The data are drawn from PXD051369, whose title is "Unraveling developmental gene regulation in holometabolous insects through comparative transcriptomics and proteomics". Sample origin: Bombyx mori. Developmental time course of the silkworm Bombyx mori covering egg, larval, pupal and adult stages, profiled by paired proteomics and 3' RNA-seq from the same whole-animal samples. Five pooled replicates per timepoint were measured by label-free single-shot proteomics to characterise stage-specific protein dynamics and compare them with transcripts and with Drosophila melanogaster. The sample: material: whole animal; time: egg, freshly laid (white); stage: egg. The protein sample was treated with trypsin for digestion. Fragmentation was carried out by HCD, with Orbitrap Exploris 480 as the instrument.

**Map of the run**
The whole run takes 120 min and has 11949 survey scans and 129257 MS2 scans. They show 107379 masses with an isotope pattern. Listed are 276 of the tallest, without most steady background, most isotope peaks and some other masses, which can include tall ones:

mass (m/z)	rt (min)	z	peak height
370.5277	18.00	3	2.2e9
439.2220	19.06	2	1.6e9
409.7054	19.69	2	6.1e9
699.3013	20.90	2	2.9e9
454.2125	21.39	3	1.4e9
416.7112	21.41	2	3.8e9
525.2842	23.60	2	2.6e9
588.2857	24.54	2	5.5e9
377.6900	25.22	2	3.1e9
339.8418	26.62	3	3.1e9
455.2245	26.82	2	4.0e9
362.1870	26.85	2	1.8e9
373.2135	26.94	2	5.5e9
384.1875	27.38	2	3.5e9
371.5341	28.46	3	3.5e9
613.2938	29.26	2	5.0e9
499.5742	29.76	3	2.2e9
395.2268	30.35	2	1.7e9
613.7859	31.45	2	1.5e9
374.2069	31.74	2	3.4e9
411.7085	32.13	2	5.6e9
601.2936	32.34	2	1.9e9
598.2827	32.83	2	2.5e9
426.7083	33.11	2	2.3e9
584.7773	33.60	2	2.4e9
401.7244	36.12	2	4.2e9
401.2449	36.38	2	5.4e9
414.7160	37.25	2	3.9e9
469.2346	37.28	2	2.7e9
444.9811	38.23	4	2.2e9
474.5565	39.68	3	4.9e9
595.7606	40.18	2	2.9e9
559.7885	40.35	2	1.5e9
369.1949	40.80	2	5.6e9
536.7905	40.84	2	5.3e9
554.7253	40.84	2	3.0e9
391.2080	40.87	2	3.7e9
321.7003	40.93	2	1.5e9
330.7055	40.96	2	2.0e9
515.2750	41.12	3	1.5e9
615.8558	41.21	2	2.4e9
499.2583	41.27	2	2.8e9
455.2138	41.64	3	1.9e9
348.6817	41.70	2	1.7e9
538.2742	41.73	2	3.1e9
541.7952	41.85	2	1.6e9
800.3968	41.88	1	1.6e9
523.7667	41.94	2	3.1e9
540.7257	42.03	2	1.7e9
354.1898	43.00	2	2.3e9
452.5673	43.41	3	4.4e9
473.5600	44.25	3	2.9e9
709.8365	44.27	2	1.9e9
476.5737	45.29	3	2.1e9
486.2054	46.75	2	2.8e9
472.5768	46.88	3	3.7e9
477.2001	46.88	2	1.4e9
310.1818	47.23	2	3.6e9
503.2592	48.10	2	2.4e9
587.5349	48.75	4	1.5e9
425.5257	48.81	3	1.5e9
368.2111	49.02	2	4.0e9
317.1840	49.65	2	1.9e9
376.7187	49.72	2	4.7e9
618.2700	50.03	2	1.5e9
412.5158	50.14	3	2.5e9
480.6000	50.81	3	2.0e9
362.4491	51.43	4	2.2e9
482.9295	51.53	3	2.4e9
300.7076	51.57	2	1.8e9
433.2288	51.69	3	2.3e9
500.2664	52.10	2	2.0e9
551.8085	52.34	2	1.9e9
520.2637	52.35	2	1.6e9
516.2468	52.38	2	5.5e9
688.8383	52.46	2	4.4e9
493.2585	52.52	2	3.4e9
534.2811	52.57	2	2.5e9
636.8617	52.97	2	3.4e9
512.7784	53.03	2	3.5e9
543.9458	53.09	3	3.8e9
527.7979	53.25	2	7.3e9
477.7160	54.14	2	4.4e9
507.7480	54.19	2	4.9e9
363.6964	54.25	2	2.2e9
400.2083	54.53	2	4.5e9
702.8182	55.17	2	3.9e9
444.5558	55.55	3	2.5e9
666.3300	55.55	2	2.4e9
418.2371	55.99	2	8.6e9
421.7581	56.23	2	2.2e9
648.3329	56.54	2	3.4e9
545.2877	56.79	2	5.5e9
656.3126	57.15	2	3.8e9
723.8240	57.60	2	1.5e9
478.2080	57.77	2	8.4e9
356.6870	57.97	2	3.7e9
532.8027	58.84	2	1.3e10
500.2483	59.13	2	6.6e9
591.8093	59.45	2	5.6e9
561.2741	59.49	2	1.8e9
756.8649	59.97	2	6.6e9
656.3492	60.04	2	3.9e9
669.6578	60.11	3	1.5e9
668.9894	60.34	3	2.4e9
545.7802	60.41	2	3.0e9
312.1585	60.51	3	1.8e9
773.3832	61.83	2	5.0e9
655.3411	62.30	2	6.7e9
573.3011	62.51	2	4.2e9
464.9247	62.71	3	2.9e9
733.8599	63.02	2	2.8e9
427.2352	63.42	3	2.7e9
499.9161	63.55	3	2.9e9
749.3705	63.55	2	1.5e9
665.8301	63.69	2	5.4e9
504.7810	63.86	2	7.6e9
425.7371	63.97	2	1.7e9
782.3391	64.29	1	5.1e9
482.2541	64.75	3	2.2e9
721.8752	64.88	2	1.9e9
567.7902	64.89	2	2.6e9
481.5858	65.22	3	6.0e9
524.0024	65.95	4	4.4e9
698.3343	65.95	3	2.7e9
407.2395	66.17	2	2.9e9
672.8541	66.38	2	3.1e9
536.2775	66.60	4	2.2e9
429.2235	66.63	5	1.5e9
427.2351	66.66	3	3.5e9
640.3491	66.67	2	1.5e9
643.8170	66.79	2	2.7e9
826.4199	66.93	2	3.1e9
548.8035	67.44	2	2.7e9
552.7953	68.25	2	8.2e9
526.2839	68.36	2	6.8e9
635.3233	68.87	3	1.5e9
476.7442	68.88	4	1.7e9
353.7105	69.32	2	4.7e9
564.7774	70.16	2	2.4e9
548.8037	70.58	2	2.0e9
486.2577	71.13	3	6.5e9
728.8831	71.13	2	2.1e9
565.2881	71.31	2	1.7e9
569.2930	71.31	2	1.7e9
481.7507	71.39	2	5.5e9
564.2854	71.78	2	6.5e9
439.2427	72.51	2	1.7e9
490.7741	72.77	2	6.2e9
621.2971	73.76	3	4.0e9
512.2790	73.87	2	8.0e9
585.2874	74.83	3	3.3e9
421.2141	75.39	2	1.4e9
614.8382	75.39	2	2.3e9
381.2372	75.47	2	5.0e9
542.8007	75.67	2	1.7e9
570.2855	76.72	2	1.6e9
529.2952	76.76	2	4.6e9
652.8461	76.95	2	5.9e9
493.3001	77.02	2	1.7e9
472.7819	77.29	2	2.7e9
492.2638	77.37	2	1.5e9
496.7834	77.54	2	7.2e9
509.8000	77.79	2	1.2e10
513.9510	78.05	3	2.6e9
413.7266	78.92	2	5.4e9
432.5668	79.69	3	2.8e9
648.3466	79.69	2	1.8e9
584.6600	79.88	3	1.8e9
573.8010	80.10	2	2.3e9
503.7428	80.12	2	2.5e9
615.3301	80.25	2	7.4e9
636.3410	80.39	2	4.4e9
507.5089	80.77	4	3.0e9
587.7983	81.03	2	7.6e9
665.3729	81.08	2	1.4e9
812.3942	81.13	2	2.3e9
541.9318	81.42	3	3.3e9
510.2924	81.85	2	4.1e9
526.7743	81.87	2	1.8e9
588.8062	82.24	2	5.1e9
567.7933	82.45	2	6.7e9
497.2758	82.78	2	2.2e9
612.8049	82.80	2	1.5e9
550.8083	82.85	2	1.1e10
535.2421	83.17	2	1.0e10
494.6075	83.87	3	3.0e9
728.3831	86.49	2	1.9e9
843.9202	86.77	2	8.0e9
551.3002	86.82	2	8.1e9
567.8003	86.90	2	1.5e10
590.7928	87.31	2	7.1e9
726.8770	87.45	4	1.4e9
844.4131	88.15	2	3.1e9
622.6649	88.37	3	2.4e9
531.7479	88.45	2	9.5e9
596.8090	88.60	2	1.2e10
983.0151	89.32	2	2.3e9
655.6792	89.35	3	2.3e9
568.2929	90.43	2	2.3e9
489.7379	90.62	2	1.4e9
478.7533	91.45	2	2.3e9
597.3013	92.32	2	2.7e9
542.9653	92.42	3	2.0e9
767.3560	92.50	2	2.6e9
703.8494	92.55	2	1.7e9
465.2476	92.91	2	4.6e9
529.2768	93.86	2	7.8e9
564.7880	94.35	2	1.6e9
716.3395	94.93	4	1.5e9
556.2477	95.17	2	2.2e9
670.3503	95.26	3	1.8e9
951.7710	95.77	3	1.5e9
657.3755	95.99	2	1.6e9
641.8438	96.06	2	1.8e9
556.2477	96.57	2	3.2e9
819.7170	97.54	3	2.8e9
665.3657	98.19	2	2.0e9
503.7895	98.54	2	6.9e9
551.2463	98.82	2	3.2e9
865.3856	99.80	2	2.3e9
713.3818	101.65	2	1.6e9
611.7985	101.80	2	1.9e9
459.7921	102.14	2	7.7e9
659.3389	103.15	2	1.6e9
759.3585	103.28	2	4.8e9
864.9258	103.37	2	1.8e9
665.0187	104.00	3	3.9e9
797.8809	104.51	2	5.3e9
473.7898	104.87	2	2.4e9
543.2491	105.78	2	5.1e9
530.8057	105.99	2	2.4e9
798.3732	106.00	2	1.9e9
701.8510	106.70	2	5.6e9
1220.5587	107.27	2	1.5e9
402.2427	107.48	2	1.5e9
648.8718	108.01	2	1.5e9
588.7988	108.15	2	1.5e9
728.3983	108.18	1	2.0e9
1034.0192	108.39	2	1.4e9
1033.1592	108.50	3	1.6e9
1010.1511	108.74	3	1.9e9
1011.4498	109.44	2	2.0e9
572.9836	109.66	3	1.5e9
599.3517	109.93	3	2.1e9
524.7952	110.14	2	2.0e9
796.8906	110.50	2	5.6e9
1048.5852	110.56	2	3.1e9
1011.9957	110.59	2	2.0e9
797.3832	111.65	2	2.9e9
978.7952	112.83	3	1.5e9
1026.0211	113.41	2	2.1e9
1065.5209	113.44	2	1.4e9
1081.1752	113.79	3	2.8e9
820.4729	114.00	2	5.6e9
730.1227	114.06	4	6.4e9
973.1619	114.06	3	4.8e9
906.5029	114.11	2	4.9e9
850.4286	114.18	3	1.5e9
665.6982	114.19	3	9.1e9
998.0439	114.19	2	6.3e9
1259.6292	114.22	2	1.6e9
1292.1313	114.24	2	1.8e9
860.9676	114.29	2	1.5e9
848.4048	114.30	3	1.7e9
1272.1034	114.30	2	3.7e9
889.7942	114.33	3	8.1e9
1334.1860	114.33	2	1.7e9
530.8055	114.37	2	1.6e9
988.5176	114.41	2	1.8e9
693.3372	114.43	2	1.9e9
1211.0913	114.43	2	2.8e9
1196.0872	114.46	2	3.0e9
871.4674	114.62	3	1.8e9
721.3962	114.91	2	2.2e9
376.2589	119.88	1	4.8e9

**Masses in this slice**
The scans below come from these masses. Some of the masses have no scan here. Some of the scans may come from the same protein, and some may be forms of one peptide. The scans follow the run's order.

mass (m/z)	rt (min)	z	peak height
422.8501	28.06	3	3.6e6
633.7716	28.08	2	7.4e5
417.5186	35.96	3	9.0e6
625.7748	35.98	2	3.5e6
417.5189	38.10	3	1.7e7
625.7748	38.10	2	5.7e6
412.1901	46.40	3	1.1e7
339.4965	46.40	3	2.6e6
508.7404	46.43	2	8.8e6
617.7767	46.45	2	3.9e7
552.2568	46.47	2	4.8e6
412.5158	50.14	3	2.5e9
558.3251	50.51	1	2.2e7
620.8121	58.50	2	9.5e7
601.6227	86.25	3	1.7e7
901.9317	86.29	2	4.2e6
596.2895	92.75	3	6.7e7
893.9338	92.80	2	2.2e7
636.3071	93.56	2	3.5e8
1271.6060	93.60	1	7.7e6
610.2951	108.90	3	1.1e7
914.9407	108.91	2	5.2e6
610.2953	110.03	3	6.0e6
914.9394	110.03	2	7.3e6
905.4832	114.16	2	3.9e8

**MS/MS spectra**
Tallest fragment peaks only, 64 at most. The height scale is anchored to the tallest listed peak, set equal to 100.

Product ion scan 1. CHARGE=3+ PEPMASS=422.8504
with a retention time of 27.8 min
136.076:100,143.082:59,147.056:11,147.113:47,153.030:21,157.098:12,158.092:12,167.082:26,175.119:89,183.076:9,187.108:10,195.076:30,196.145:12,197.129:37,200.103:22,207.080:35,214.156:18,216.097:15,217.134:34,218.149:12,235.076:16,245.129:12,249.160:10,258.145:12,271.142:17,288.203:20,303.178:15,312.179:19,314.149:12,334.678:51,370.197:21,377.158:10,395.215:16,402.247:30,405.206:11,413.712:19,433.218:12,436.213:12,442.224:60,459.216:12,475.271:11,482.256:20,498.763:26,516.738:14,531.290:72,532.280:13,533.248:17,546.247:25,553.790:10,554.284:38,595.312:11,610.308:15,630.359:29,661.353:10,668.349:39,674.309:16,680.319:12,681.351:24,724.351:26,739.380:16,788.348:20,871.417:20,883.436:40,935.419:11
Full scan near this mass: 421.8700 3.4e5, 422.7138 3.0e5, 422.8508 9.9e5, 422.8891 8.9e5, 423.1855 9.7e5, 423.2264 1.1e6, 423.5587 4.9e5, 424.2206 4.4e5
Best candidate: M(+15.99)SPFNQSM(+15.99)HR (secure)
What each peak is: 175.119 y1, 312.179 y2, 459.216 y3, 546.247 y4, 674.309 y5, 788.348 y6, 935.419 y7, 516.738 y8^2, 235.076 b2, 158.092 y1-NH3, 395.215 y3-CH4SO, 610.308 y5-CH4SO, 724.351 y6-CH4SO, 871.417 y7-CH4SO, 207.080 a2
Likely interfering peptide: AAQLGSAHEVQR, 3+, precursor 422.89. Ions: 143.082 b2, 271.142 b3, 303.178 y2, 402.247 y3, 531.290 y4, 668.349 y5, 883.436 y8

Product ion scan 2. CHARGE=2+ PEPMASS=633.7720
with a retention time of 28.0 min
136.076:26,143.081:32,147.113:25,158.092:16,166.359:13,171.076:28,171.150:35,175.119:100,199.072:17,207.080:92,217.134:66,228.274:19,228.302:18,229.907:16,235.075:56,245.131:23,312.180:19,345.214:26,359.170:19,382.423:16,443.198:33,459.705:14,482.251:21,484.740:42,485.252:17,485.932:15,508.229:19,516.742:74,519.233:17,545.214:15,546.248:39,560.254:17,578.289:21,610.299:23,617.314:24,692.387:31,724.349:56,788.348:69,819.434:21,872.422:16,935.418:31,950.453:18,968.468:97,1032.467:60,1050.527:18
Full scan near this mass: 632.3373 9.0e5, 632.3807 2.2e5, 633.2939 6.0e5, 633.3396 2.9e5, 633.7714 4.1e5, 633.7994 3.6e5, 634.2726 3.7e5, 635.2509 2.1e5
Same neutral mass as scan 1, at another charge and at about the same time. Recurring here: scan 1's b2, y1, y2, y4, y6, y7 and y8^2.
Best candidate: M(+15.99)SPFNQSM(+15.99)HR (secure)
What each peak is: 175.119 y1, 312.180 y2, 546.248 y4, 788.348 y6, 935.418 y7, 1032.467 y8, 516.742 y8^2, 560.254 y9^2, 235.075 b2, 158.092 y1-NH3, 482.251 y4-CH4SO, 724.349 y6-CH4SO, 459.705 y7-NH3^2, 968.468 y8-CH4SO, 484.740 y8-CH4SO^2, 508.229 y8-NH3^2, 171.076 b2-CH4SO, 207.080 a2, 217.134 int PF-CO, 245.131 int PF, 359.170 int PFN

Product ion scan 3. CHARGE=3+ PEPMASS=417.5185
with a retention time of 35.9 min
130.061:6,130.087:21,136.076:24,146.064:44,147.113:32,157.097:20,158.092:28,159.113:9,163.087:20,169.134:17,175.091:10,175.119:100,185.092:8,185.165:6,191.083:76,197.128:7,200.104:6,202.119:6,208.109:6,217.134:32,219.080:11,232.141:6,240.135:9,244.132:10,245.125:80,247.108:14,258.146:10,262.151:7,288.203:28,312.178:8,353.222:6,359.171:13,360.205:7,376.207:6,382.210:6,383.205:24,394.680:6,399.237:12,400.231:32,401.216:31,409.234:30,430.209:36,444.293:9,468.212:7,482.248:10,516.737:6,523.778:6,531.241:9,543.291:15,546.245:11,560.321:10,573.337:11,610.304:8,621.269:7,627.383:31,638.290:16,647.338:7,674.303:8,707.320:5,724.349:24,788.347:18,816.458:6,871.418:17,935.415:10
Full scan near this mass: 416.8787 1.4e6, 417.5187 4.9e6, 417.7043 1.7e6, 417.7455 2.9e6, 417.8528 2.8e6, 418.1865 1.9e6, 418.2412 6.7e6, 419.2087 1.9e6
Relative to scan 1, the neutral mass is about 16.00 Da lighter. Recurring here: that scan's y1, y2, y4, y5, y6, y7 and y8^2. Moved by the same mass: that scan's b2 to 219.080.
Best candidate: MSPFNQSM(+15.99)HR (secure)
What each peak is: 175.119 y1, 312.178 y2, 546.245 y4, 674.303 y5, 788.347 y6, 394.680 y6^2, 935.415 y7, 468.212 y7^2, 516.737 y8^2, 219.080 b2, 158.092 y1-NH3, 482.248 y4-CH4SO, 610.304 y5-CH4SO, 724.349 y6-CH4SO, 871.418 y7-CH4SO, 191.083 a2, 359.171 int PFN

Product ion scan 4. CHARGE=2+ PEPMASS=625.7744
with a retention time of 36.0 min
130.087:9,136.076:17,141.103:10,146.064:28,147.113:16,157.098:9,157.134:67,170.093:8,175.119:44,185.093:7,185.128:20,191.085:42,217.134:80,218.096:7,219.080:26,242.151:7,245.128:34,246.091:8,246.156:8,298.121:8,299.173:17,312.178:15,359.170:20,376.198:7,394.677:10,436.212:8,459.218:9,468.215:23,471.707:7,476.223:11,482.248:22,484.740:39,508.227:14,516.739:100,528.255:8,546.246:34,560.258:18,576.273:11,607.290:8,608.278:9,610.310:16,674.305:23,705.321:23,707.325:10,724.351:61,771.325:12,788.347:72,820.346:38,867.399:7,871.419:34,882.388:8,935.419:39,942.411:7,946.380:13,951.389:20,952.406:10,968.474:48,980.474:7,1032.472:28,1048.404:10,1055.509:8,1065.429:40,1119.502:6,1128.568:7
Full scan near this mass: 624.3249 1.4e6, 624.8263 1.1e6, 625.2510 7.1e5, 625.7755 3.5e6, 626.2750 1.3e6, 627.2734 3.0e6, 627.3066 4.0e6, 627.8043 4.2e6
Same neutral mass as scan 3, in a different charge state and at about the same time. Shared peaks include that scan's y2, y4, y5, y6, y6^2, y7, y7^2 and y8^2.
Best candidate: MSPFNQSM(+15.99)HR (secure)
What each peak is: 175.119 y1, 312.178 y2, 459.218 y3, 546.246 y4, 674.305 y5, 788.347 y6, 394.677 y6^2, 935.419 y7, 468.215 y7^2, 1032.472 y8, 516.739 y8^2, 1119.502 y9, 560.258 y9^2, 219.080 b2, 482.248 y4-CH4SO, 610.310 y5-CH4SO, 724.351 y6-CH4SO, 771.325 y6-NH3, 871.419 y7-CH4SO, 436.212 y7-CH4SO^2, 968.474 y8-CH4SO, 484.740 y8-CH4SO^2, 508.227 y8-NH3^2, 1055.509 y9-CH4SO, 528.255 y9-CH4SO^2, 298.121 b3-H2O, 191.085 a2, 359.170 int PFN

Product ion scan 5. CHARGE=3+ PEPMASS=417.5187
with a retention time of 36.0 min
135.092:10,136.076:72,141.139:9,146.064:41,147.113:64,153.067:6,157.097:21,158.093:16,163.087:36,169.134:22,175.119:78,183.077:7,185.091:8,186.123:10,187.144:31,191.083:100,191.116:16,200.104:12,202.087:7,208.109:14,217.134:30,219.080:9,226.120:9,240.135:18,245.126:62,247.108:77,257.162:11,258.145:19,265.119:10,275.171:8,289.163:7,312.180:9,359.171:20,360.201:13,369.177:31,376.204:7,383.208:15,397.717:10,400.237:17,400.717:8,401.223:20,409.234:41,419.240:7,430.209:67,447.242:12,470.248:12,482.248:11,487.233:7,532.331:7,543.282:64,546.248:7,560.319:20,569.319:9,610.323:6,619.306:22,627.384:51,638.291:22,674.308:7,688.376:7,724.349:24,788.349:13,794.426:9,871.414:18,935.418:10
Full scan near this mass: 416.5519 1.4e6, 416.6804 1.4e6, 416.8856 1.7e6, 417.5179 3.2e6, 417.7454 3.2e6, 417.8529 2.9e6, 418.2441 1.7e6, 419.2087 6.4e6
Same neutral mass as scan 4, in a different charge state and at about the same time. Recurring here: that scan's b2, y1, y2, y4, y5, y6 and y7.
Best candidate: MSPFNQSM(+15.99)HR (secure)
What each peak is: 175.119 y1, 312.180 y2, 546.248 y4, 674.308 y5, 788.349 y6, 935.418 y7, 219.080 b2, 158.093 y1-NH3, 482.248 y4-CH4SO, 724.349 y6-CH4SO, 871.414 y7-CH4SO, 191.083 a2

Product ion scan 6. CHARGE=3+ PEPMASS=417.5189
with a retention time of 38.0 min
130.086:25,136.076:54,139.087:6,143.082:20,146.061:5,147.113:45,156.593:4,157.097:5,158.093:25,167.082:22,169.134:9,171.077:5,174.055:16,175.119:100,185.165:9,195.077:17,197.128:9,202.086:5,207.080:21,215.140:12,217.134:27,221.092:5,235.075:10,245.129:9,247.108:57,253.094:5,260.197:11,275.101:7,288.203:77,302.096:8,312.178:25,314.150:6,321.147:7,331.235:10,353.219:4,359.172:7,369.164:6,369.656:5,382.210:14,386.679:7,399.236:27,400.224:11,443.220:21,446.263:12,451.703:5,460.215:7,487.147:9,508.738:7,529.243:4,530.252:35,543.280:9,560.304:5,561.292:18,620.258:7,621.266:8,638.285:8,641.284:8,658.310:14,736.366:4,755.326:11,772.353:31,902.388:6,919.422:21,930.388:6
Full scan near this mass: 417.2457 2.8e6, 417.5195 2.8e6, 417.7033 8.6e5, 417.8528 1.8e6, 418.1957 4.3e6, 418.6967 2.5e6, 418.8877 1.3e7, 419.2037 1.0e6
Compared with scan 1, the neutral mass is about 15.99 Da lighter. Recurring here: scan 1's b2, y1 and y2. Shifted by that mass: that scan's y3 to 443.220, y4 to 530.252, y5 to 658.310, y6 to 772.353, y7 to 919.422.
Best candidate: M(+15.99)SPFNQSMHR (secure)
What each peak is: 175.119 y1, 312.178 y2, 156.593 y2^2, 443.220 y3, 530.252 y4, 658.310 y5, 772.353 y6, 386.679 y6^2, 919.422 y7, 460.215 y7^2, 508.738 y8^2, 235.075 b2, 158.093 y1-NH3, 641.284 y5-NH3, 321.147 y5-NH3^2, 755.326 y6-NH3, 902.388 y7-NH3, 451.703 y7-NH3^2, 171.077 b2-CH4SO, 529.243 b5-CH4SO, 207.080 a2, 359.172 int PFN

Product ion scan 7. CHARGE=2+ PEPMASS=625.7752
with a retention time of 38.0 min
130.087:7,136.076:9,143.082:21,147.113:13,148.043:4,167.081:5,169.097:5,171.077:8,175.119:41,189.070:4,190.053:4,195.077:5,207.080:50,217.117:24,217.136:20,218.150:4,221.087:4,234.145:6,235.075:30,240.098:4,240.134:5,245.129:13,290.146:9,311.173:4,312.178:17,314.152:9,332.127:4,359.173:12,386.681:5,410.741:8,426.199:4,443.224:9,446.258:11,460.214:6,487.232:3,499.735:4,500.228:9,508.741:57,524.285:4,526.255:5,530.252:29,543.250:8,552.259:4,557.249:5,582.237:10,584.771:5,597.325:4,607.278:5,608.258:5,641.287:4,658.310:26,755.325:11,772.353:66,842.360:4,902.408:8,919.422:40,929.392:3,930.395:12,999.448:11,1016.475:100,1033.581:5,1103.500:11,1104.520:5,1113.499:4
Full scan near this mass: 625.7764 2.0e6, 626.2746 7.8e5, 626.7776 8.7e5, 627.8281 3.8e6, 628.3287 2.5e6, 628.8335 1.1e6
Same neutral mass as scan 6, at another charge and at about the same time. Shared peaks include that scan's y3, y4, y5, y6, y6^2, y7, y7^2 and y8^2.
Best candidate: M(+15.99)SPFNQSMHR (secure)
What each peak is: 175.119 y1, 312.178 y2, 443.224 y3, 530.252 y4, 658.310 y5, 772.353 y6, 386.681 y6^2, 919.422 y7, 460.214 y7^2, 1016.475 y8, 508.741 y8^2, 1103.500 y9, 552.259 y9^2, 235.075 b2, 332.127 b3, 641.287 y5-NH3, 755.325 y6-NH3, 999.448 y8-NH3, 499.735 y8-H2O^2, 500.228 y8-NH3^2, 543.250 y9-H2O^2, 171.077 b2-CH4SO, 207.080 a2, 217.136 int PF-CO, 245.129 int PF, 359.173 int PFN, 487.232 int PFNQ

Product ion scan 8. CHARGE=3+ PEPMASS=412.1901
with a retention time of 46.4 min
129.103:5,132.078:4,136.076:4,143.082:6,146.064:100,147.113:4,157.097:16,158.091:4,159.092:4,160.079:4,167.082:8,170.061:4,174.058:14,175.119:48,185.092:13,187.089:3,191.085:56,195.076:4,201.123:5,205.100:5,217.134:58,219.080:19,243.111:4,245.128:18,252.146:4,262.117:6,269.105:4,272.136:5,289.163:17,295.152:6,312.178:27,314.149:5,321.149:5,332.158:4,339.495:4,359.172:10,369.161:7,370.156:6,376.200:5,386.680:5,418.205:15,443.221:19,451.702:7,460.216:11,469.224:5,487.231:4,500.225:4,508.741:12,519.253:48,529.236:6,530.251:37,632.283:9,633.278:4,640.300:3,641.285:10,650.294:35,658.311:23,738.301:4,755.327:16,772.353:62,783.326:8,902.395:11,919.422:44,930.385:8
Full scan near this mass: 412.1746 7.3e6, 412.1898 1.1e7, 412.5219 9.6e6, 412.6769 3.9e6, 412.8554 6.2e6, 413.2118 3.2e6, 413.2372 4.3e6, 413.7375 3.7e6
Compared with scan 3, the neutral mass is about 15.99 Da lighter. Shared peaks include that scan's b2, y1 and y2. Moved by the same mass, divided by the ion's charge: that scan's y4 to 530.251, y5 to 658.311, y6 to 772.353, y6^2 to 386.680, y7 to 919.422.
Best candidate: MSPFNQSMHR (probable)
What each peak is: 175.119 y1, 312.178 y2, 443.221 y3, 530.251 y4, 658.311 y5, 772.353 y6, 386.680 y6^2, 919.422 y7, 460.216 y7^2, 508.741 y8^2, 339.495 y8^3, 219.080 b2, 158.091 y1-NH3, 295.152 y2-NH3, 640.300 y5-H2O, 641.285 y5-NH3, 321.149 y5-NH3^2, 755.327 y6-NH3, 902.395 y7-NH3, 451.702 y7-NH3^2, 500.225 y8-NH3^2, 191.085 a2, 157.097 int SP-CO, 167.082 int SP-H2O, 185.092 int SP, 217.134 int PF-CO, 243.111 int NQ, 245.128 int PF, 262.117 int FN, 269.105 int MH, 314.149 int SPF-H2O, 332.158 int SPF, 359.172 int PFN, 487.231 int PFNQ

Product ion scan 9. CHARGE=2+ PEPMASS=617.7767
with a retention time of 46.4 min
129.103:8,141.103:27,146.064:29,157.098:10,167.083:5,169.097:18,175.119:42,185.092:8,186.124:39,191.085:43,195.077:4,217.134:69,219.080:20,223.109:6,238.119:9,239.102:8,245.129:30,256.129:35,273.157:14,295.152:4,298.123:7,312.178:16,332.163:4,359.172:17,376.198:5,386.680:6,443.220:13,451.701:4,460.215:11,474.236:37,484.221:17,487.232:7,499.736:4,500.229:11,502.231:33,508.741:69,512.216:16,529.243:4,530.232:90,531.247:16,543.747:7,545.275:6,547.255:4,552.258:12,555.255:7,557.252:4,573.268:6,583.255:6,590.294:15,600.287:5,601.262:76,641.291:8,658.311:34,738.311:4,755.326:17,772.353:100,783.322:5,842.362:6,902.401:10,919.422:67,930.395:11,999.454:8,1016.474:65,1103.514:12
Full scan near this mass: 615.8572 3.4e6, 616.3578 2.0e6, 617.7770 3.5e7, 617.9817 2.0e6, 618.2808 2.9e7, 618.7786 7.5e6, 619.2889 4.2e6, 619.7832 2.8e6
Same neutral mass as scan 8, in a different charge state and at about the same time. Recurring here: that scan's y2, y3, y5, y6, y6^2, y7, y7^2 and y8^2.
Best candidate: MSPFNQSMHR (secure)
What each peak is: 175.119 y1, 312.178 y2, 443.220 y3, 658.311 y5, 772.353 y6, 386.680 y6^2, 919.422 y7, 460.215 y7^2, 1016.474 y8, 508.741 y8^2, 1103.514 y9, 552.258 y9^2, 219.080 b2, 295.152 y2-NH3, 755.326 y6-NH3, 902.401 y7-NH3, 451.701 y7-NH3^2, 999.454 y8-NH3, 499.736 y8-H2O^2, 500.229 y8-NH3^2, 543.747 y9-NH3^2, 298.123 b3-H2O, 191.085 a2, 157.098 int SP-CO, 167.083 int SP-H2O, 185.092 int SP, 217.134 int PF-CO, 245.129 int PF, 332.163 int SPF, 359.172 int PFN, 487.232 int PFNQ

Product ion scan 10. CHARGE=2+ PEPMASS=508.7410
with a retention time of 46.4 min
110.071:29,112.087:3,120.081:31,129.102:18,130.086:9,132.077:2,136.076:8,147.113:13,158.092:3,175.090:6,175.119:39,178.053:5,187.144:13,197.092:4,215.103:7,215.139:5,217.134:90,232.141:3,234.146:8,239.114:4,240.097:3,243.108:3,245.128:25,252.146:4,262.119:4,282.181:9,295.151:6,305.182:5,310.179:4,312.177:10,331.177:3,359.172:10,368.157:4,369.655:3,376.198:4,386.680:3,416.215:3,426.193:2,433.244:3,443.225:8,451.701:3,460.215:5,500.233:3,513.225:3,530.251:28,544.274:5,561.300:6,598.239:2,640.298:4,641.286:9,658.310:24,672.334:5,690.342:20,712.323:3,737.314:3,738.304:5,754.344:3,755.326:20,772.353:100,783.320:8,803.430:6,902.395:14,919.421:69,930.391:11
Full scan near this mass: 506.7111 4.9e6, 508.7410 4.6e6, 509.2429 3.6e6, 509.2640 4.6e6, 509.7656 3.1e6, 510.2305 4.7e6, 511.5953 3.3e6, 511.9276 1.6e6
Against scan 9, this peptide measures about 218.07 Da lighter. The two peak together, so the shorter may have broken off the longer in the ion source. Recurring here: scan 9's y1, y2, y5, y6, y6^2, y7 and y7^2.
Best candidate: PFNQSMHR (secure)
What each peak is: 175.119 y1, 312.177 y2, 530.251 y4, 658.310 y5, 772.353 y6, 386.680 y6^2, 919.421 y7, 460.215 y7^2, 245.128 b2, 359.172 b3, 158.092 y1-NH3, 295.151 y2-NH3, 426.193 y3-NH3, 513.225 y4-NH3, 640.298 y5-H2O, 641.286 y5-NH3, 754.344 y6-H2O, 755.326 y6-NH3, 902.395 y7-NH3, 451.701 y7-NH3^2, 217.134 a2, 331.177 a3, 500.233 p-NH3^2, 243.108 int NQ, 262.119 int FN, 110.071 imm. H, 112.087 imm. R-NH3, 120.081 imm. F

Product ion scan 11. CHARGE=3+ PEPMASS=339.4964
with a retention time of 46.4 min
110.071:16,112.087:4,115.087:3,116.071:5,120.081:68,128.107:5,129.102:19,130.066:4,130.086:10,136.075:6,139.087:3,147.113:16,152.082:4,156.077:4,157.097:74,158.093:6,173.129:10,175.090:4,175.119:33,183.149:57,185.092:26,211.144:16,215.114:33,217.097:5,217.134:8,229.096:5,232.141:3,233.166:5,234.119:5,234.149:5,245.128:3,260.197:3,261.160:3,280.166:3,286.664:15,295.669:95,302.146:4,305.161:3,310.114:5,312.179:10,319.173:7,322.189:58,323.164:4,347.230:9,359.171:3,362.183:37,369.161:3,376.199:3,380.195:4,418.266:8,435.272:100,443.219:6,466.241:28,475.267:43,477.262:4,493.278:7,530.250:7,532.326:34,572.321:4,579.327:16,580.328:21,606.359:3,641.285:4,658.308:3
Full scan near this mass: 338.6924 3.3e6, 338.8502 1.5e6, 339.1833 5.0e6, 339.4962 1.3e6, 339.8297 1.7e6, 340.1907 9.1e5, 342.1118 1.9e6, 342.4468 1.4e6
The same neutral mass as scan 10, in a different charge state and at about the same time. Recurring here: scan 10's b2, b3, y1, y2, y4 and y5.
Best candidate: PFNQSMHR (favoured)
What each peak is: 175.119 y1, 312.179 y2, 443.219 y3, 530.250 y4, 658.308 y5, 245.128 b2, 359.171 b3, 158.093 y1-NH3, 641.285 y5-NH3, 217.134 a2, 110.071 imm. H, 112.087 imm. R-NH3, 120.081 imm. F

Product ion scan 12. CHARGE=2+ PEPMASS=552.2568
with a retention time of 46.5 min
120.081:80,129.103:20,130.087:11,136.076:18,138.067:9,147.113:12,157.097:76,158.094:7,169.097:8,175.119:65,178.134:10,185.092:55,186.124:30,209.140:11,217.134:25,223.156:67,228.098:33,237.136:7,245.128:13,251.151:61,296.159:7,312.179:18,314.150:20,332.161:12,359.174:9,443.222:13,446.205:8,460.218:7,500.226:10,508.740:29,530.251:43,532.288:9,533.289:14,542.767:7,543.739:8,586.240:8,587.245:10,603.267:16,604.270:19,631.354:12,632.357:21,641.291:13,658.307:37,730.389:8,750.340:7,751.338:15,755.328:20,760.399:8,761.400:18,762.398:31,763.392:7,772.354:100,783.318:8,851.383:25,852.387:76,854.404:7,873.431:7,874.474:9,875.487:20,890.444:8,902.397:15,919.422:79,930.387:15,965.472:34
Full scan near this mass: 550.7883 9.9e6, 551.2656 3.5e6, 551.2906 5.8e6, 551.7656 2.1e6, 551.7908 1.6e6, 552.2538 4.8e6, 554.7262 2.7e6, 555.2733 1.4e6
Relative to scan 10, this peptide measures about 87.03 Da heavier. The peaks in common include scan 10's y1, y2, y4, y5, y6, y7 and y7^2. Shifted by that mass: scan 10's b2 to 332.161 (b3 here), b3 to 446.205 (b4 here).
Best candidate: SPFNQSMHR (secure)
What each peak is: 175.119 y1, 312.179 y2, 443.222 y3, 530.251 y4, 658.307 y5, 772.354 y6, 919.422 y7, 460.218 y7^2, 508.740 y8^2, 185.092 b2, 332.161 b3, 446.205 b4, 158.094 y1-NH3, 755.328 y6-NH3, 902.397 y7-NH3, 500.226 y8-NH3^2, 314.150 b3-H2O, 157.097 a2, 543.739 p-NH3^2, 217.134 int PF-CO, 245.128 int PF, 359.174 int PFN, 120.081 imm. F

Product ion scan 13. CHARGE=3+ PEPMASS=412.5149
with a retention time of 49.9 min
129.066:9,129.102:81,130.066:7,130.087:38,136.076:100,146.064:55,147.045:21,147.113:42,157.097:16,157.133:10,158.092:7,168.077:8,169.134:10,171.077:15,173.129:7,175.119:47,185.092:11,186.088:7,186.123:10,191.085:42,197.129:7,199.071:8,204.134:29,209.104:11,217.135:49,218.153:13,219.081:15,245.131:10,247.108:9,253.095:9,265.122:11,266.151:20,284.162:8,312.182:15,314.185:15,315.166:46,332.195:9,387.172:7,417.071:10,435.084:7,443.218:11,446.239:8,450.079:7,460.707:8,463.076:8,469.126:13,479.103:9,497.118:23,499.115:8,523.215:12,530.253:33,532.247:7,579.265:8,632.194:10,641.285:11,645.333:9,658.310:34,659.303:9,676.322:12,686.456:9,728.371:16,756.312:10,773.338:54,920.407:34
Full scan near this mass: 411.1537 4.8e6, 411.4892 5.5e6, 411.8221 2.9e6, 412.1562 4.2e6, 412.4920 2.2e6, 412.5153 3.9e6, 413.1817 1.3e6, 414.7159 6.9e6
Against scan 8, this peptide measures about 0.97 Da heavier. Recurring here: that scan's b2, y1, y2, y3, y4 and y5. Moved by the same mass, divided by the ion's charge: scan 8's y6 to 773.338, y6^2 to 387.172, y7 to 920.407, y7^2 to 460.707.
Best candidate: MSPFN(+0.98)QSMHR (probable)
What each peak is: 175.119 y1, 312.182 y2, 443.218 y3, 530.253 y4, 658.310 y5, 773.338 y6, 387.172 y6^2, 920.407 y7, 460.707 y7^2, 219.081 b2, 158.092 y1-NH3, 641.285 y5-NH3, 756.312 y6-NH3, 191.085 a2

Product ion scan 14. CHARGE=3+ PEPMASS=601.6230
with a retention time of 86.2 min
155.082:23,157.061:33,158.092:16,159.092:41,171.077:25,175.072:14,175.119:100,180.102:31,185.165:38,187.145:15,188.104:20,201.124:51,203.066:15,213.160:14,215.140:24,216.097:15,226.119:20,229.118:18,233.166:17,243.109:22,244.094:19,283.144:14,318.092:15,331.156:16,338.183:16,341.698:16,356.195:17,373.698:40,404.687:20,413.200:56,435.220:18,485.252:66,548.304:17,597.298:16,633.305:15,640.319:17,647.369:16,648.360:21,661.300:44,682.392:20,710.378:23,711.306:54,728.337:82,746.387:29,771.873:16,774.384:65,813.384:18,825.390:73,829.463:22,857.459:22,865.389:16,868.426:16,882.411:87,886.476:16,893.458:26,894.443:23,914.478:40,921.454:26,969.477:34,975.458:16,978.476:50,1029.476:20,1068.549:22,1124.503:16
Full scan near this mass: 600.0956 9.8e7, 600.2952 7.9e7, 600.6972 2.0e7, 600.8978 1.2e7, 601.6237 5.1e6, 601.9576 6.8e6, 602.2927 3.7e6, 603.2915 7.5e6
Best candidate: LM(+15.99)DRELFGPQDFYR (secure)
What each peak is: 175.119 y1, 338.183 y2, 485.252 y3, 728.337 y5, 825.390 y6, 413.200 y6^2, 882.411 y7, 1029.476 y8, 771.873 y12^2, 661.300 b5, 331.156 b5^2, 774.384 b6, 921.454 b7, 978.476 b8, 158.092 y1-NH3, 711.306 y5-NH3, 404.687 y6-NH3^2, 865.389 y7-NH3, 597.298 b5-CH4SO, 857.459 b7-CH4SO, 914.478 b8-CH4SO, 633.305 a5, 746.387 a6, 893.458 a7, 155.082 int GP, 216.097 int QD-CO, 226.119 int PQ, 244.094 int QD

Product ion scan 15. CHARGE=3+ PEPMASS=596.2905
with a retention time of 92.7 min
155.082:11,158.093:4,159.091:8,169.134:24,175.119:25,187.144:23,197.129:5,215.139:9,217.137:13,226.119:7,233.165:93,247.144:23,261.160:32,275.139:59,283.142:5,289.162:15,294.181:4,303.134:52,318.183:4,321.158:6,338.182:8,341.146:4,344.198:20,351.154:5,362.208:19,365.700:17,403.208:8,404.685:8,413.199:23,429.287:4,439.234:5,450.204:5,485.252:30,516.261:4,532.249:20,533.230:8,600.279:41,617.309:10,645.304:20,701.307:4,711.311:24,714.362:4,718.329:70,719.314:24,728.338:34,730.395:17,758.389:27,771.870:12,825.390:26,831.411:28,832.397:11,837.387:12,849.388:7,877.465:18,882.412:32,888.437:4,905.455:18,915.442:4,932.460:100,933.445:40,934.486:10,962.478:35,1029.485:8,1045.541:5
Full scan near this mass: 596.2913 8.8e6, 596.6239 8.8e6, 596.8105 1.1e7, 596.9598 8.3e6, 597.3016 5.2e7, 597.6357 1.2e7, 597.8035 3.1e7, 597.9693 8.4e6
Against scan 14, this peptide measures about 16.00 Da lighter. The peaks in common include scan 14's y2, y3, y5, y6, y6^2, y7, y8 and y12^2. Shifted by that mass: scan 14's b5 to 645.304, b6 to 758.389, b7 to 905.455, b8 to 962.478.
Best candidate: LMDRELFGPQDFYR (secure)
What each peak is: 175.119 y1, 338.182 y2, 485.252 y3, 600.279 y4, 728.338 y5, 825.390 y6, 413.199 y6^2, 882.412 y7, 1029.485 y8, 714.362 y11^2, 771.870 y12^2, 837.387 y13^2, 516.261 b4, 645.304 b5, 758.389 b6, 905.455 b7, 962.478 b8, 158.093 y1-NH3, 321.158 y2-NH3, 711.311 y5-NH3, 404.685 y6-NH3^2, 888.437 b7-NH3, 217.137 a2, 617.309 a5, 730.395 a6, 877.465 a7, 934.486 a8, 283.142 int GPQ, 318.183 int LFG, 341.146 int PQD

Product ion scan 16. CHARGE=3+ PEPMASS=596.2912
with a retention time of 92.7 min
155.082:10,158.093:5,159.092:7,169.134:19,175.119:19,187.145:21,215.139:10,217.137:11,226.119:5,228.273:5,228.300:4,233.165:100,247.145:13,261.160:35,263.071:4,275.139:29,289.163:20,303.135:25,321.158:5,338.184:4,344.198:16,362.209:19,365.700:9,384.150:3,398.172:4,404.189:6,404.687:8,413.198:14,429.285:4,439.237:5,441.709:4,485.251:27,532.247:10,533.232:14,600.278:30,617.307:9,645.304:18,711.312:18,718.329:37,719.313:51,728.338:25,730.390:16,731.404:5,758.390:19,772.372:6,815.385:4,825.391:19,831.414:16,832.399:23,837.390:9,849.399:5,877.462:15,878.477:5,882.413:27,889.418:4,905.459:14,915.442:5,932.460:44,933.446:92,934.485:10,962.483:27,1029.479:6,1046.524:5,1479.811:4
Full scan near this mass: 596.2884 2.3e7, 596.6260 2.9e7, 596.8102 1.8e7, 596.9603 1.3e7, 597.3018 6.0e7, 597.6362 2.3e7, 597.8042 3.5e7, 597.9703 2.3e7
Same precursor as scan 15 and at about the same time. Shared peaks include scan 15's y3, y4, y5, y6, y6^2, y7, y8 and y13^2.
Best candidate: LMDRELFGPQDFYR (secure)
What each peak is: 175.119 y1, 338.184 y2, 485.251 y3, 600.278 y4, 728.338 y5, 825.391 y6, 413.198 y6^2, 882.413 y7, 441.709 y7^2, 1029.479 y8, 837.390 y13^2, 645.304 b5, 758.390 b6, 905.459 b7, 962.483 b8, 158.093 y1-NH3, 321.158 y2-NH3, 711.312 y5-NH3, 404.189 y6-H2O^2, 404.687 y6-NH3^2, 217.137 a2, 617.307 a5, 730.390 a6, 877.462 a7, 934.485 a8

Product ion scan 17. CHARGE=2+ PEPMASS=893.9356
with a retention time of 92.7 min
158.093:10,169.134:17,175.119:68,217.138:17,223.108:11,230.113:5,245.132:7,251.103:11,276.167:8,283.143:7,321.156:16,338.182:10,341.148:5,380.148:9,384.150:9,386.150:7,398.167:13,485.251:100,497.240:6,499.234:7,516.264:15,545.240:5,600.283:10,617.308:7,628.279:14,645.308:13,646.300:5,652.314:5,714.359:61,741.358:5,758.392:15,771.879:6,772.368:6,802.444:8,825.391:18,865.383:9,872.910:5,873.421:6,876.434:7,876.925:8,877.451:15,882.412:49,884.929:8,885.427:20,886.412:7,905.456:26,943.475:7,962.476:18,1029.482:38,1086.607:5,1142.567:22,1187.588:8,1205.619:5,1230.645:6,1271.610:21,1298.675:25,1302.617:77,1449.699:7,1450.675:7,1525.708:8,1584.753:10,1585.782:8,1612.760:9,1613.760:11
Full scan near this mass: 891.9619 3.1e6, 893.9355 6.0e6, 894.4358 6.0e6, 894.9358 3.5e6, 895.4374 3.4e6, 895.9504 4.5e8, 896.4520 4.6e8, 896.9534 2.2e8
Same neutral mass as scan 16, in a different charge state and at about the same time. Recurring here: scan 16's b8, y1, y2, y3, y4, y6, y7 and y8.
Best candidate: LMDRELFGPQDFYR (secure)
What each peak is: 175.119 y1, 338.182 y2, 485.251 y3, 600.283 y4, 825.391 y6, 882.412 y7, 1029.482 y8, 1142.567 y9, 1271.610 y10, 714.359 y11^2, 771.879 y12^2, 245.132 b2, 516.264 b4, 645.308 b5, 758.392 b6, 905.456 b7, 962.476 b8, 1187.588 b10, 1302.617 b11, 1449.699 b12, 1612.760 b13, 158.093 y1-NH3, 321.156 y2-NH3, 865.383 y7-NH3, 1525.708 y12-NH3, 499.234 b4-NH3, 628.279 b5-NH3, 741.358 b6-NH3, 217.138 a2, 617.308 a5, 1584.753 a13, 884.929 p-H2O^2, 885.427 p-NH3^2, 283.143 int GPQ, 341.148 int PQD, 398.167 int GPQD, 1613.760 b13 isotope

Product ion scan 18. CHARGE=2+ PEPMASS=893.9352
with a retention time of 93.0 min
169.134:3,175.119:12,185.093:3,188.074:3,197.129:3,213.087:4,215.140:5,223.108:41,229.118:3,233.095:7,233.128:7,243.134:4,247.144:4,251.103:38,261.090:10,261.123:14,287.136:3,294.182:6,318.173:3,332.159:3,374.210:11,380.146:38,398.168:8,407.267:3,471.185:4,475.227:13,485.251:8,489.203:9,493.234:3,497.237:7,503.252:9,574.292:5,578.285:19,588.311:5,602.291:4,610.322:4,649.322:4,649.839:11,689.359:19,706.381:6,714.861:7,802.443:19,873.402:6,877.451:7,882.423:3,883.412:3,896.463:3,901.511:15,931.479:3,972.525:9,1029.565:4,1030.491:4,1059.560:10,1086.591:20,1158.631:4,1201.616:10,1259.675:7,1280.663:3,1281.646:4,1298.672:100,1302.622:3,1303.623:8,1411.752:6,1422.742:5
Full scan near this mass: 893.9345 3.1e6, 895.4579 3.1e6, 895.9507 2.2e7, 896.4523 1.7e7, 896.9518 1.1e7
Same precursor as scan 17 and at about the same time. Shared peaks include scan 17's b11, y1, y3 and y7.
Best candidate: LMDRELFGPQDFYR (uncertain); or YPARRSHTAMNYYR via the M+1 peak (outside chance)
Different peptides fit this precursor.
What each peak is (top candidate): 175.119 y1, 485.251 y3, 882.423 y7, 1302.622 b11, 332.159 a3

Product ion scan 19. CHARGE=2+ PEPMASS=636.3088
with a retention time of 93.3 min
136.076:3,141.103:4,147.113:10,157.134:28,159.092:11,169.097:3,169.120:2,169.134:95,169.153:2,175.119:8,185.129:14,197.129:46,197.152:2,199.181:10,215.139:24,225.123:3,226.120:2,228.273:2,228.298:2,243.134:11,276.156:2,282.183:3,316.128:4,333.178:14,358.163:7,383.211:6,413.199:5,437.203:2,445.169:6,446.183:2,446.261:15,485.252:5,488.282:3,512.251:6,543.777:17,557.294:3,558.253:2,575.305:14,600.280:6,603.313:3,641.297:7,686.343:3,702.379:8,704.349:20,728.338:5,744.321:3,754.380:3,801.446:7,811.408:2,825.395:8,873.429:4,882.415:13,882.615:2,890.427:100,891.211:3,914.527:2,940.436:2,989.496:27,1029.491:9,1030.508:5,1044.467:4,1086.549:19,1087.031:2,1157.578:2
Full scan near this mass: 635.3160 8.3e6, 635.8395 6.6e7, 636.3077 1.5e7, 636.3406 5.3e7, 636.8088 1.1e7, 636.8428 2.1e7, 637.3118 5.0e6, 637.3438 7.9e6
Compared with scan 15, this peptide measures about 515.25 Da lighter. Shared peaks include that scan's y1, y3, y4, y5, y6, y6^2, y7 and y8. Shifted by that mass: scan 15's b6 to 243.134 (b2 here).
Best candidate: ELFGPQDFYR (probable)
What each peak is: 175.119 y1, 485.252 y3, 600.280 y4, 728.338 y5, 825.395 y6, 413.199 y6^2, 882.415 y7, 1029.491 y8, 243.134 b2, 225.123 b2-H2O, 215.139 a2, 136.076 imm. Y
Likely interfering peptide: LAPVWEELGEK, 2+, precursor 635.84. Ions: 147.113 y1, 185.129 b2, 276.156 y2, 282.183 b3, 333.178 y3, 446.261 y4, 575.305 y5, 704.349 y6, 890.427 y7, 989.496 y8, 1086.549 y9

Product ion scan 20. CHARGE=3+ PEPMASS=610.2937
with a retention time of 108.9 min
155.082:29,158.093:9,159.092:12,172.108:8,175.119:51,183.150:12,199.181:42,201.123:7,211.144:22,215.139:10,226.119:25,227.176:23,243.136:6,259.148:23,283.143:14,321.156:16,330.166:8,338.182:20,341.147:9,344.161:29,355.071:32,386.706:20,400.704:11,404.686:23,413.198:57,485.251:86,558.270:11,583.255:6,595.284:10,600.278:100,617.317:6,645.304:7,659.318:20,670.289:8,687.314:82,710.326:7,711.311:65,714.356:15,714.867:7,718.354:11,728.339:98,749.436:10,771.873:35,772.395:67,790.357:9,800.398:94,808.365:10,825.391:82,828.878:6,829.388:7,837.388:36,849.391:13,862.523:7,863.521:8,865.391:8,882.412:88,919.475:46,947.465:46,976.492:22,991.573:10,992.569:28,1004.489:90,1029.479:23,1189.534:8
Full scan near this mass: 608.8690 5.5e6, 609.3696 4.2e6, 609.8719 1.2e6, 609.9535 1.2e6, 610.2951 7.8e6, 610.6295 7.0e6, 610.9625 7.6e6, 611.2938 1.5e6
Relative to scan 17, this peptide measures about 42.00 Da heavier. The peaks in common include scan 17's y2, y3, y4, y6, y7, y8, y11^2 and y12^2. Shifted by that mass: scan 17's b4 to 558.270, b5 to 687.314, b6 to 800.398, b7 to 947.465, b8 to 1004.489.
Best candidate: (+42.01)-LMDRELFGPQDFYR (probable)
What each peak is: 175.119 y1, 338.182 y2, 485.251 y3, 600.278 y4, 728.339 y5, 825.391 y6, 413.198 y6^2, 882.412 y7, 1029.479 y8, 714.356 y11^2, 771.873 y12^2, 837.388 y13^2, 558.270 b4, 687.314 b5, 344.161 b5^2, 800.398 b6, 400.704 b6^2, 947.465 b7, 1004.489 b8, 158.093 y1-NH3, 321.156 y2-NH3, 583.255 y4-NH3, 710.326 y5-H2O, 711.311 y5-NH3, 808.365 y6-NH3, 404.686 y6-NH3^2, 865.391 y7-NH3, 828.878 y13-NH3^2, 670.289 b5-NH3, 259.148 a2, 659.318 a5, 919.475 a7, 976.492 a8, 155.082 int GP, 215.139 int EL-CO, 226.119 int PQ, 243.136 int EL, 283.143 int GPQ, 341.147 int PQD

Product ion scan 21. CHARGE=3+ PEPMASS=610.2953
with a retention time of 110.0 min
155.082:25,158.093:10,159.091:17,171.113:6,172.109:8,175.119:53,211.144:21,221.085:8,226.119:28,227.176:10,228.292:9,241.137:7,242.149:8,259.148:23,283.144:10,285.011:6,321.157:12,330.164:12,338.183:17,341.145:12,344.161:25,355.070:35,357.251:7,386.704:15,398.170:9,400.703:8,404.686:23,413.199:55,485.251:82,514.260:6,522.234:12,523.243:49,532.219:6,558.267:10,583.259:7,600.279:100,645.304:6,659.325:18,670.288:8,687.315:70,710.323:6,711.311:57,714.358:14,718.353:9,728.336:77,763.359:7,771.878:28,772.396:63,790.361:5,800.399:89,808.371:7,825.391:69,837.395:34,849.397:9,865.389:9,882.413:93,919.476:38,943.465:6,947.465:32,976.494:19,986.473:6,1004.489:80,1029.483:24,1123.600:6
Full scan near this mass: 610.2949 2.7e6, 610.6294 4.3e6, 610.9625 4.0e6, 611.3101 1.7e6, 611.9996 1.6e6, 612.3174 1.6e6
The same precursor as scan 20. The peaks in common include scan 20's y5, y6, y6^2, y7, y8, y11^2, y12^2 and y13^2.
Best candidate: (+42.01)-LMDRELFGPQDFYR (probable)
What each peak is: 175.119 y1, 338.183 y2, 485.251 y3, 600.279 y4, 728.336 y5, 825.391 y6, 413.199 y6^2, 882.413 y7, 1029.483 y8, 714.358 y11^2, 771.878 y12^2, 837.395 y13^2, 558.267 b4, 687.315 b5, 344.161 b5^2, 800.399 b6, 400.703 b6^2, 947.465 b7, 1004.489 b8, 158.093 y1-NH3, 321.157 y2-NH3, 710.323 y5-H2O, 711.311 y5-NH3, 808.371 y6-NH3, 404.686 y6-NH3^2, 865.389 y7-NH3, 763.359 y12-NH3^2, 670.288 b5-NH3, 986.473 b8-H2O, 259.148 a2, 659.325 a5, 919.476 a7, 976.494 a8, 155.082 int GP, 226.119 int PQ, 341.145 int PQD, 398.170 int GPQD, 514.260 int DREL, 532.219 int MDRE

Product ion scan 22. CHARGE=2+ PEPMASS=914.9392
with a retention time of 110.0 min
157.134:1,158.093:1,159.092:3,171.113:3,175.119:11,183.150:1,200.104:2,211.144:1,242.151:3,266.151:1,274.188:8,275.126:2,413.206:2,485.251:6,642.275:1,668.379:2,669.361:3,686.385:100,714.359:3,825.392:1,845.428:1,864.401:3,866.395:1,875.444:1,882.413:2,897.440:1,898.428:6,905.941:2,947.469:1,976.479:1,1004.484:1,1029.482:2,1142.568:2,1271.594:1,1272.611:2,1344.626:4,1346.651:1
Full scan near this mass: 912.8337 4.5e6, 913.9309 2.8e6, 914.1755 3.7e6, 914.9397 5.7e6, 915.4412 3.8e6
The same neutral mass as scan 21, in a different charge state and at about the same time. Shared peaks include scan 21's b7, b8, y1, y3, y6, y7, y8 and y11^2.
Best candidate: (+42.01)-LMDRELFGPQDFYR (probable)
What each peak is: 175.119 y1, 485.251 y3, 825.392 y6, 882.413 y7, 1029.482 y8, 1142.568 y9, 714.359 y11^2, 947.469 b7, 1004.484 b8, 1344.626 b11, 158.093 y1-NH3, 864.401 y7-H2O, 905.941 p-H2O^2

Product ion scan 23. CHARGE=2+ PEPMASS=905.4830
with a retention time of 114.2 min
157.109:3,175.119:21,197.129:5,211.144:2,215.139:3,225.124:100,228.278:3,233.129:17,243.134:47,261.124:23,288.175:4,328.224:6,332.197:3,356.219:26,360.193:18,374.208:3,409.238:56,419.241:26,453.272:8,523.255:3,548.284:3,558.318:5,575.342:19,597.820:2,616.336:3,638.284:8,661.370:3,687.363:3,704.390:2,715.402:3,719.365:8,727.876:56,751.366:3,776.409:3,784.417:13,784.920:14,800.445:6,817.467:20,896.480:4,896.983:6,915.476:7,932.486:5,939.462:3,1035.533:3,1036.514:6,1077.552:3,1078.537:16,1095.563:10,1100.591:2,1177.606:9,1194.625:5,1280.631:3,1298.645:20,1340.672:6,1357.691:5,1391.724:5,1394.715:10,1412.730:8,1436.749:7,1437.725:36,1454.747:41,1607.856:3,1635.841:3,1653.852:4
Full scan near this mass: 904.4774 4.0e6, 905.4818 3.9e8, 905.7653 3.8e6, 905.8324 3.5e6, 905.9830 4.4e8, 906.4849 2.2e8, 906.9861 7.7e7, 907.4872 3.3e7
Best candidate: (+42.01)-SILPYVYDLERPFR (secure)
What each peak is: 175.119 y1, 419.241 y3, 575.342 y4, 704.390 y5, 817.467 y6, 1095.563 y8, 548.284 y8^2, 1194.625 y9, 597.820 y9^2, 1357.691 y10, 1454.747 y11, 727.876 y11^2, 784.417 y12^2, 243.134 b2, 356.219 b3, 453.272 b4, 616.336 b5, 715.402 b6, 1391.724 b11, 1635.841 b13, 157.109 y1-H2O, 558.318 y4-NH3, 687.363 y5-NH3, 800.445 y6-NH3, 915.476 y7-NH3, 1077.552 y8-H2O, 1078.537 y8-NH3, 1177.606 y9-NH3, 1340.672 y10-NH3, 1437.725 y11-NH3, 719.365 y11-NH3^2, 225.124 b2-H2O, 215.139 a2, 328.224 a3, 1607.856 a13, 896.480 p-H2O^2, 211.144 int LP, 233.129 int PY-CO, 261.124 int PY, 360.193 int PYV, 374.208 int LPY, 523.255 int PYVY, 638.284 int PYVYD, 751.366 int PYVYDL, 784.920 y12^2 isotope, 896.983 p-H2O^2 isotope

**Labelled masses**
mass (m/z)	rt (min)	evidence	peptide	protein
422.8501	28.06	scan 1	M(+15.99)SPFNQSM(+15.99)HR	SHSP domain-containing protein (A0A8R1WFA8)
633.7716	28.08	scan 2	M(+15.99)SPFNQSM(+15.99)HR	SHSP domain-containing protein (A0A8R1WFA8)
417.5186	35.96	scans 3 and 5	MSPFNQSM(+15.99)HR	SHSP domain-containing protein (A0A8R1WFA8)
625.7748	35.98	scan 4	MSPFNQSM(+15.99)HR	SHSP domain-containing protein (A0A8R1WFA8)
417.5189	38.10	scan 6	M(+15.99)SPFNQSMHR	SHSP domain-containing protein (A0A8R1WFA8)
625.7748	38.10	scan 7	M(+15.99)SPFNQSMHR	SHSP domain-containing protein (A0A8R1WFA8)
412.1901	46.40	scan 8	MSPFNQSMHR	SHSP domain-containing protein (A0A8R1WFA8)
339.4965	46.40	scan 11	PFNQSMHR (uncertain)	SHSP domain-containing protein (A0A8R1WFA8), if the peptide is right
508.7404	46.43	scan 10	PFNQSMHR	SHSP domain-containing protein (A0A8R1WFA8)
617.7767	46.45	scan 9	MSPFNQSMHR	SHSP domain-containing protein (A0A8R1WFA8)
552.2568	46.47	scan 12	SPFNQSMHR	SHSP domain-containing protein (A0A8R1WFA8)
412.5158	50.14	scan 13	MSPFN(+0.98)QSMHR	SHSP domain-containing protein (A0A8R1WFA8)
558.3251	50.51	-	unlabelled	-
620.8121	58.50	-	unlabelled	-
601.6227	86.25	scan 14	LM(+15.99)DRELFGPQDFYR	SHSP domain-containing protein (A0A8R1WFA8)
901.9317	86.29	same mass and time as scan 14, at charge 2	LM(+15.99)DRELFGPQDFYR	SHSP domain-containing protein (A0A8R1WFA8)
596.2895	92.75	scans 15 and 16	LMDRELFGPQDFYR	SHSP domain-containing protein (A0A8R1WFA8)
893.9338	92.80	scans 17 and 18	LMDRELFGPQDFYR	SHSP domain-containing protein (A0A8R1WFA8)
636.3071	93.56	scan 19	ELFGPQDFYR	SHSP domain-containing protein (A0A8R1WFA8)
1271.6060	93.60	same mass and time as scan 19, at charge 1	ELFGPQDFYR	SHSP domain-containing protein (A0A8R1WFA8)
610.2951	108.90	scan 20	(+42.01)-LMDRELFGPQDFYR	SHSP domain-containing protein (A0A8R1WFA8)
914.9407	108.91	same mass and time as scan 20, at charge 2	(+42.01)-LMDRELFGPQDFYR	SHSP domain-containing protein (A0A8R1WFA8)
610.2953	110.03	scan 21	(+42.01)-LMDRELFGPQDFYR	SHSP domain-containing protein (A0A8R1WFA8)
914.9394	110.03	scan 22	(+42.01)-LMDRELFGPQDFYR	SHSP domain-containing protein (A0A8R1WFA8)
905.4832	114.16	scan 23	(+42.01)-SILPYVYDLERPFR	SHSP domain-containing protein (A0A8R1WFA8)

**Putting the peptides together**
- Scans 1, 2, 3, 4, 5, 6, 7, 8, 9, 10, 12, 13, 14, 15, 16, 17, 19, 20, 21, 22 and 23: 6 peptides of SHSP domain-containing protein (101736652, A0A8R1WFA8). These scans cover residues 2-39 of its 210 residues. Scans 11 and 18 may belong here too.